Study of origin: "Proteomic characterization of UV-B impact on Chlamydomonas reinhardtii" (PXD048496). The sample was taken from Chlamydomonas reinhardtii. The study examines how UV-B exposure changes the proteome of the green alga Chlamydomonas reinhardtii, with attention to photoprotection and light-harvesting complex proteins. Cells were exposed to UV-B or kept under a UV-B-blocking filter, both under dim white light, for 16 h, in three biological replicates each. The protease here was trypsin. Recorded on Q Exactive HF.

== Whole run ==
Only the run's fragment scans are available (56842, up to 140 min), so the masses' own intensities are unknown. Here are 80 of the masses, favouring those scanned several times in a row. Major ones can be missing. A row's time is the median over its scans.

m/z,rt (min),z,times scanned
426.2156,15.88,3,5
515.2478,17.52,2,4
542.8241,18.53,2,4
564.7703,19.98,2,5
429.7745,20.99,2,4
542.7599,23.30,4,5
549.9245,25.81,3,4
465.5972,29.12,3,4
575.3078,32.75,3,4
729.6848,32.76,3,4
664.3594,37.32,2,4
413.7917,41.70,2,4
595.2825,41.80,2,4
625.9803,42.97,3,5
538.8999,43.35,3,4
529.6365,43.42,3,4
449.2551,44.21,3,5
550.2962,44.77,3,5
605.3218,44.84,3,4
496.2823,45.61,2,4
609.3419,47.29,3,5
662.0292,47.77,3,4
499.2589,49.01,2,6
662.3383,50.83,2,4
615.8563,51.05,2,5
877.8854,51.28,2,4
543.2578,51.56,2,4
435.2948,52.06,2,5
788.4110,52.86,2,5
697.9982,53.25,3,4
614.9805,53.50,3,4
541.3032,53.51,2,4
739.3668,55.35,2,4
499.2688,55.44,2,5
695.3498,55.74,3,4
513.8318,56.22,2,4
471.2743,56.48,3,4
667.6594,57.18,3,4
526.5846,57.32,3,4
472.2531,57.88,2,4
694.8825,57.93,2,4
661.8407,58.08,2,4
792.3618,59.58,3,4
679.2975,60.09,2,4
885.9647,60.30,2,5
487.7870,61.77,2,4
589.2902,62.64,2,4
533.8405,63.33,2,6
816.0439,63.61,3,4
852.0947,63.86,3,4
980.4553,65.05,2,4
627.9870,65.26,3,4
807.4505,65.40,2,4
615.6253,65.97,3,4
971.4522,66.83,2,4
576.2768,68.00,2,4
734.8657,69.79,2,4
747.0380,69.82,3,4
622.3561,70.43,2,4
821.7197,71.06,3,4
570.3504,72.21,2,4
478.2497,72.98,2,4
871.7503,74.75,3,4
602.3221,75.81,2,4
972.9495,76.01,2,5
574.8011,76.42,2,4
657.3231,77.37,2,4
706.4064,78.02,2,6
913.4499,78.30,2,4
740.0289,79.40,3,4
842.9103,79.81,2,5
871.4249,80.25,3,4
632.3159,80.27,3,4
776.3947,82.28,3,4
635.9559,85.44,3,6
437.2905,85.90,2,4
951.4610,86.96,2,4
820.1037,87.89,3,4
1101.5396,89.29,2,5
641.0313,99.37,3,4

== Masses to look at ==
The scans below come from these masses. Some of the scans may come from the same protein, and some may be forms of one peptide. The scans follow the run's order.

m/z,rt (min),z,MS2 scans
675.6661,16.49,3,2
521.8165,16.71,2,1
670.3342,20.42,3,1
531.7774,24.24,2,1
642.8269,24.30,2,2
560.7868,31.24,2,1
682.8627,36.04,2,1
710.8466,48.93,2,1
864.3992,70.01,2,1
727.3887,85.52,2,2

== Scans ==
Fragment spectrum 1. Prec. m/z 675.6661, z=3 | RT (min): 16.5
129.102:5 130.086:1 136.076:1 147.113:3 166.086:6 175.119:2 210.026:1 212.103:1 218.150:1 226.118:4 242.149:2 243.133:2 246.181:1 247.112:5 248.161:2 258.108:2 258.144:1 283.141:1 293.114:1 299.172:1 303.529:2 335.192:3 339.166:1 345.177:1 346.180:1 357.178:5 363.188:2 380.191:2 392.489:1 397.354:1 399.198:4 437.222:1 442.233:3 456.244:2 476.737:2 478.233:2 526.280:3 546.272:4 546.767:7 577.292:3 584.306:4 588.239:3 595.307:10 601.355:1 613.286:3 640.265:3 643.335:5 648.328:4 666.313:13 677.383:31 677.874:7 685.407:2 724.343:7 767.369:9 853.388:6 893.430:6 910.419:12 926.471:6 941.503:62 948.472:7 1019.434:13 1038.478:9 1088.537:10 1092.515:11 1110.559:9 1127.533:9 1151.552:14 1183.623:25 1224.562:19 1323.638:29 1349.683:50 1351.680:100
Possible peptides:
- VM[Oxidation]VEQVVDQKEEPYSTK (99%)
Source protein: Eukaryotic translation initiation factor 3 subunit B (CHLRE_03g190100v5, A8IRV6)
Assignments: 129.102: y1-18, 130.086: y1-17, 136.076: imm(Y), 147.113: y1, 247.112: b2, 248.161: y2, 335.192: y3, 339.166: internal-VEQ-18, 346.180: b3, 357.178: internal-VEQ, 456.244: internal-VEQV, 546.272: y9-18^2+, 546.767: y9-17^2+, 577.292: y5-18, 595.307: y5, 724.343: y6, 767.369: y13-17^2+, 853.388: y7, 1092.515: y9-17, 1224.562: y10, 1323.638: y11

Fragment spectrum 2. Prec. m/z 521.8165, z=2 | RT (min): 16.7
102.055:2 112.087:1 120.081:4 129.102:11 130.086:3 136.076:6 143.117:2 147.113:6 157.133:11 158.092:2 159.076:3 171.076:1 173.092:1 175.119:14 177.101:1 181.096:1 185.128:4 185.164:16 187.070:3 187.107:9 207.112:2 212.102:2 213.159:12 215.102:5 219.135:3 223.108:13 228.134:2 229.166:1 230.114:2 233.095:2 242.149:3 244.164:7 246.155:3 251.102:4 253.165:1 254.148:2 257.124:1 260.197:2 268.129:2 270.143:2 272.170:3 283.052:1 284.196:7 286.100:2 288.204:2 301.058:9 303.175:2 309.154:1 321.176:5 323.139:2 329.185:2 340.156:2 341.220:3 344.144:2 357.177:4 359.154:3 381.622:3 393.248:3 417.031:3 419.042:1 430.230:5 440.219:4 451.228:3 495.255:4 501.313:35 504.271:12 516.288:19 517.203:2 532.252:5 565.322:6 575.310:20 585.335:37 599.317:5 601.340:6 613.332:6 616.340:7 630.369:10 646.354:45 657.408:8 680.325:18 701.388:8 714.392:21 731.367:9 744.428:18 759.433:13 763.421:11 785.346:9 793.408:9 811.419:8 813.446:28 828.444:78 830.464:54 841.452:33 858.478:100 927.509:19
Possible peptides:
- LVALAAGSNVK (99%)
Source protein: 1-deoxy-D-xylulose-5-phosphate reductoisomerase (CHLRE_12g546050v5, A0A2K3D6J2)
Assignments: 129.102: y1-18, 130.086: y1-17, 147.113: y1, 185.164: a2, 213.159: b2, 284.196: b3, 430.230: y4-17, 504.271: y5, 575.310: y6, 646.354: y7, 759.433: y8, 813.446: y9-17, 830.464: y9

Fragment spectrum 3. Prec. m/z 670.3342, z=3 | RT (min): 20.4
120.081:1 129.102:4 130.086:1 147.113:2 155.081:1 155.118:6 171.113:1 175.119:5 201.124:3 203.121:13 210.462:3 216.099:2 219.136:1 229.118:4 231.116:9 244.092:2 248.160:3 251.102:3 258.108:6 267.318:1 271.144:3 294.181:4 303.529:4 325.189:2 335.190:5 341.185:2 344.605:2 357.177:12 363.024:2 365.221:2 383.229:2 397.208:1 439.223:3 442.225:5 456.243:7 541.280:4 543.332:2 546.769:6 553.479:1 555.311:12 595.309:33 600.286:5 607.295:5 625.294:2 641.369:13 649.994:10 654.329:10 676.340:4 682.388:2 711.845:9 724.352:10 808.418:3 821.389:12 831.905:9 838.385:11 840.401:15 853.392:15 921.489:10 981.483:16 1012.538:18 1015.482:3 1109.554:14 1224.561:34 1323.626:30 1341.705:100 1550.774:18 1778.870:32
Compared with scan 1, this peptide measures about 16.00 Da lighter. Shared peaks include that scan's y1, y2, y3, y5, y6, y7, y10 and y11. Moved by the same mass: scan 1's b2 to 231.116.
Possible peptides:
- VMVEQVVDQKEEPYSTK (99%)
Source protein: Eukaryotic translation initiation factor 3 subunit B (CHLRE_03g190100v5, A8IRV6)
Assignments: 129.102: y1-18, 130.086: y1-17, 147.113: y1, 201.124: internal-VE-28, 203.121: a2, 216.099: internal-DQ-28, 229.118: internal-VE, 231.116: b2, 244.092: internal-DQ, 248.160: y2, 251.102: internal-YS, 258.108: internal-EQ, 335.190: y3, 357.177: internal-VEQ, 456.243: internal-VEQV, 546.769: y9-17^2+, 595.309: y5, 724.352: y6, 831.905: y14-17^2+, 840.401: y14^2+, 853.392: y7, 981.483: y8, 1109.554: y9, 1224.561: y10, 1323.626: y11, 1550.774: y13, 1778.870: y15

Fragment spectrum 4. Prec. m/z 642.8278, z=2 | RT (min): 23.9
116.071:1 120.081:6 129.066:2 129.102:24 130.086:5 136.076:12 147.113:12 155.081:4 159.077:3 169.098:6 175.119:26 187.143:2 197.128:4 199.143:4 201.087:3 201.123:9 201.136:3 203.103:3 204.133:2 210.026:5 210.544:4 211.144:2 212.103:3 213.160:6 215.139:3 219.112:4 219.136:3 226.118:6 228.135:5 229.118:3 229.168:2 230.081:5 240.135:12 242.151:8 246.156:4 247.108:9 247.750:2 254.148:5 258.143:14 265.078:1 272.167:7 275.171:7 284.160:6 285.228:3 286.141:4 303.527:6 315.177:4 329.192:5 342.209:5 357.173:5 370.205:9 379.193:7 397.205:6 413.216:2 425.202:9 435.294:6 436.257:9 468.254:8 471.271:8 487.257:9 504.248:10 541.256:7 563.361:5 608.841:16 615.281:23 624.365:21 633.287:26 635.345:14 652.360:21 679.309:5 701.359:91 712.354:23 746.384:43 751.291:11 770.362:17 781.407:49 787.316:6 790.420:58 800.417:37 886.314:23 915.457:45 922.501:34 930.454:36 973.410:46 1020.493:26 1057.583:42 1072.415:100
Possible peptides:
- [Formyl]-FAEKEYTIQK (85%)
Source protein: Eukaryotic translation initiation factor 3 subunit B (CHLRE_03g190100v5, A8IRV6)
Assignments: 120.081: imm(F), 129.102: y1-18, 130.086: y1-17, 136.076: imm(Y), 147.113: y1, 219.112: a2, 247.108: b2, 258.143: y2-17, 275.171: y2, 504.248: b4, 615.281: b5-18, 633.287: b5, 635.345: y5-17, 652.360: y5, 781.407: y6

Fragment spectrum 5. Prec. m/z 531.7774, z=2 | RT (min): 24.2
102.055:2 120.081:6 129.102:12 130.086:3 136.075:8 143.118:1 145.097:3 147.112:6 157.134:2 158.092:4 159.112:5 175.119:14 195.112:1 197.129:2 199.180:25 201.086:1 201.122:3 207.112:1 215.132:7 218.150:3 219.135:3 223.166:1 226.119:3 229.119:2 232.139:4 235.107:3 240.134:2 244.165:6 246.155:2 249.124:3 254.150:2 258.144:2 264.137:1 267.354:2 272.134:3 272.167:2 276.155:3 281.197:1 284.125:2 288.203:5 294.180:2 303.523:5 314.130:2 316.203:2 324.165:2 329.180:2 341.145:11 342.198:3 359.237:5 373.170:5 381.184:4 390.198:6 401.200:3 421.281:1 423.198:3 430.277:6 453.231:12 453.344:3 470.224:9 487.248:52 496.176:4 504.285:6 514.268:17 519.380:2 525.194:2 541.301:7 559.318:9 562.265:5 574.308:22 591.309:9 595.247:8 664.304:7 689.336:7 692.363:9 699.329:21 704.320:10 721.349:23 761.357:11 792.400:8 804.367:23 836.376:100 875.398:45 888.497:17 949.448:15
Possible peptides:
- LIDFSPNEK (99%)
Source protein: Eukaryotic translation initiation factor 3 subunit B (CHLRE_03g190100v5, A8IRV6)
Assignments: 102.055: imm(E), 120.081: imm(F), 129.102: y1-18, 130.086: y1-17, 147.112: y1, 199.180: a2, 258.144: y2-18, 276.155: y2, 341.145: internal-PNE, 342.198: b3, 373.170: y3-17, 390.198: y3, 470.224: y4-17, 487.248: y4, 704.320: y6-17, 721.349: y6, 836.376: y7, 949.448: y8

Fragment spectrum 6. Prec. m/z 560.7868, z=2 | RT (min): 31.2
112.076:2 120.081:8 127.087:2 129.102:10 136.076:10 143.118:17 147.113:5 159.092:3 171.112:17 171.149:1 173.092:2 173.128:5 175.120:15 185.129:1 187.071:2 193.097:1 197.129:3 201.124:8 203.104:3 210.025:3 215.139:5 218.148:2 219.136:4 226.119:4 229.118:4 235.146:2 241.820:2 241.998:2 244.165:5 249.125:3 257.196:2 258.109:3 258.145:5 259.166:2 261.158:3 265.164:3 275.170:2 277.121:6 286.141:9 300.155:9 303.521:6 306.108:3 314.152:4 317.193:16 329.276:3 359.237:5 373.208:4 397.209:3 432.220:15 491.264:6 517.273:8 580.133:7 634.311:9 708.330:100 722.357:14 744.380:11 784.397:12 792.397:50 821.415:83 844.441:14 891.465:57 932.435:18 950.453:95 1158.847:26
Possible peptides:
- AVELFEDAAR (99%)
Source protein: Uncharacterized protein (CHLRE_02g099150v5, A8I1Y7)
Assignments: 120.081: imm(F), 143.118: a2, 171.112: b2, 175.120: y1, 187.071: internal-DA, 201.124: internal-VE-28, 229.118: internal-VE, 249.125: internal-FE-28, 258.109: internal-DAA, 261.158: internal-LF, 277.121: internal-FE, 300.155: b3, 317.193: y3, 432.220: y4, 708.330: y6, 821.415: y7, 950.453: y8

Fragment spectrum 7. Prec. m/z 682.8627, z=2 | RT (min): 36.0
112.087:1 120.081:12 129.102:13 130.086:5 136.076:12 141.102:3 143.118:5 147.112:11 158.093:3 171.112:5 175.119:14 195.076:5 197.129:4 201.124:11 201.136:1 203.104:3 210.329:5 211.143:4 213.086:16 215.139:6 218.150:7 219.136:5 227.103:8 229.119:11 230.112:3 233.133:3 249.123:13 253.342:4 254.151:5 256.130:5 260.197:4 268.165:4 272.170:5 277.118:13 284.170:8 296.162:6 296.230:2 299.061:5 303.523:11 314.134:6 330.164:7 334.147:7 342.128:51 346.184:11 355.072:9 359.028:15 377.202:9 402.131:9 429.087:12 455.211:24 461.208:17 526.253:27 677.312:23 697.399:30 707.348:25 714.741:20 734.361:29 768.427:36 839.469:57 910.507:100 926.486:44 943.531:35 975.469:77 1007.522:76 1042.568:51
Possible peptides:
- [Formyl]-SPELAAAATQLHK (90%)
Source protein: RRM domain-containing protein (CHLRE_07g352650v5, A0A2K3DLE6)
Assignments: 129.102: y1-18, 130.086: y1-17, 147.112: y1, 195.076: b2-18, 213.086: b2, 284.170: y2, 314.134: a3, 342.128: b3, 455.211: b4, 526.253: b5, 697.399: y6, 768.427: y7, 839.469: y8, 910.507: y9

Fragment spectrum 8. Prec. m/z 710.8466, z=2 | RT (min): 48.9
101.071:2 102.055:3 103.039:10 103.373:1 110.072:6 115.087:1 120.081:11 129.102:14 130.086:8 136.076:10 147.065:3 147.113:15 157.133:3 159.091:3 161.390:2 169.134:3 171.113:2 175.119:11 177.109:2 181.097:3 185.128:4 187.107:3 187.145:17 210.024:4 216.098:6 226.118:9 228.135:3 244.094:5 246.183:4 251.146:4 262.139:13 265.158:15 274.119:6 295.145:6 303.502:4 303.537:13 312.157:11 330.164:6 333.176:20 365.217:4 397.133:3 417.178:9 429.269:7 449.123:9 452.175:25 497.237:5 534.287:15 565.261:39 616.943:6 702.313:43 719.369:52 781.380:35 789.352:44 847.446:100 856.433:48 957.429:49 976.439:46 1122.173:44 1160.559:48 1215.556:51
Possible peptides:
- [Gln->pyro-Glu]-QPENLHSWLADK (99%)
Source protein: Eukaryotic translation initiation factor 3 subunit B (CHLRE_03g190100v5, A8IRV6)
Assignments: 101.071: imm(Q), 102.055: imm(E), 110.072: imm(H), 129.102: y1-18, 130.086: y1-17, 147.113: y1, 159.091: imm(W), 181.097: a2, 262.139: y2, 333.176: y3, 452.175: b4, 565.261: b5, 702.313: b6, 719.369: y6, 789.352: b7, 856.433: y7, 957.429: b8-18

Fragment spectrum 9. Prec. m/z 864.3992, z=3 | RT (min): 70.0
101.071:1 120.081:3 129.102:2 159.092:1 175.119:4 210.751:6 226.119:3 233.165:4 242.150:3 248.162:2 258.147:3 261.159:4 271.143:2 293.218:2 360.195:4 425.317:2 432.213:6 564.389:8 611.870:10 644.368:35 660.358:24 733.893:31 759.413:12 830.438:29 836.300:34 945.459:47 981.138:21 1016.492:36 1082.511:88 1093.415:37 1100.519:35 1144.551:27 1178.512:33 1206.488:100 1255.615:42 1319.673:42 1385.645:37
Possible peptides:
- [Formyl]-RYDEEDEQLLQQADADVLQER (75%)
Source protein: Eukaryotic translation initiation factor 3 subunit B (CHLRE_03g190100v5, A8IRV6), if the peptide is right
Assignments: 101.071: imm(Q), 175.119: y1, 242.150: internal-QL, 432.213: y3, 644.368: y5, 759.413: y6, 830.438: y7, 836.300: b6, 945.459: y8, 1016.492: y9, 1093.415: b8, 1144.551: y10, 1206.488: b9, 1255.615: y11-17

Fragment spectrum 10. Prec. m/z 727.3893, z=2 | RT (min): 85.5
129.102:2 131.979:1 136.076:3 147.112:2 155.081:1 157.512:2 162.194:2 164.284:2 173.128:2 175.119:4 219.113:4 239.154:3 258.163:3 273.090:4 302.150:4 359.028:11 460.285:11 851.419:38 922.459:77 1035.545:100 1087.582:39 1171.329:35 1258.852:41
Possible peptides:
- FATVLAEFDAITR (99%)
Source protein: Uncharacterized protein (CHLRE_02g099150v5, A8I1Y7)
Assignments: 175.119: y1, 219.113: b2, 302.150: b3-18, 460.285: y4, 851.419: y7, 922.459: y8, 1035.545: y9

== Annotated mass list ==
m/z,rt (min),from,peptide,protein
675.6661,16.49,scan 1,VM[Oxidation]VEQVVDQKEEPYSTK,Eukaryotic translation initiation factor 3 subunit B (A8IRV6)
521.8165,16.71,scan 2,LVALAAGSNVK,1-deoxy-D-xylulose-5-phosphate reductoisomerase (A0A2K3D6J2)
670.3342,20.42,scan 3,VMVEQVVDQKEEPYSTK,Eukaryotic translation initiation factor 3 subunit B (A8IRV6)
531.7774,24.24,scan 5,LIDFSPNEK,Eukaryotic translation initiation factor 3 subunit B (A8IRV6)
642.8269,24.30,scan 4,[Formyl]-FAEKEYTIQK,Eukaryotic translation initiation factor 3 subunit B (A8IRV6)
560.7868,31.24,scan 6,AVELFEDAAR,Uncharacterized protein (A8I1Y7)
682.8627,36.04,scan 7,[Formyl]-SPELAAAATQLHK,RRM domain-containing protein (A0A2K3DLE6)
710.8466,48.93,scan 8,[Gln->pyro-Glu]-QPENLHSWLADK,Eukaryotic translation initiation factor 3 subunit B (A8IRV6)
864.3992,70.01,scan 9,[Formyl]-RYDEEDEQLLQQADADVLQER (uncertain),"Eukaryotic translation initiation factor 3 subunit B (A8IRV6), if the peptide is right"
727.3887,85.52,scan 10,FATVLAEFDAITR,Uncharacterized protein (A8I1Y7)

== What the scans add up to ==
- Scans 1, 3, 4, 5 and 8: 4 peptides of Eukaryotic translation initiation factor 3 subunit B (CHLRE_03g190100v5, A8IRV6). These scans cover residues 175-186, 264-272 and 692-718 of its 718 residues. Scan 9 may belong here too.
- Scans 6 and 10: 2 peptides of Uncharacterized protein (CHLRE_02g099150v5, A8I1Y7). These scans cover residues 173-182 and 252-264 of its 303 residues.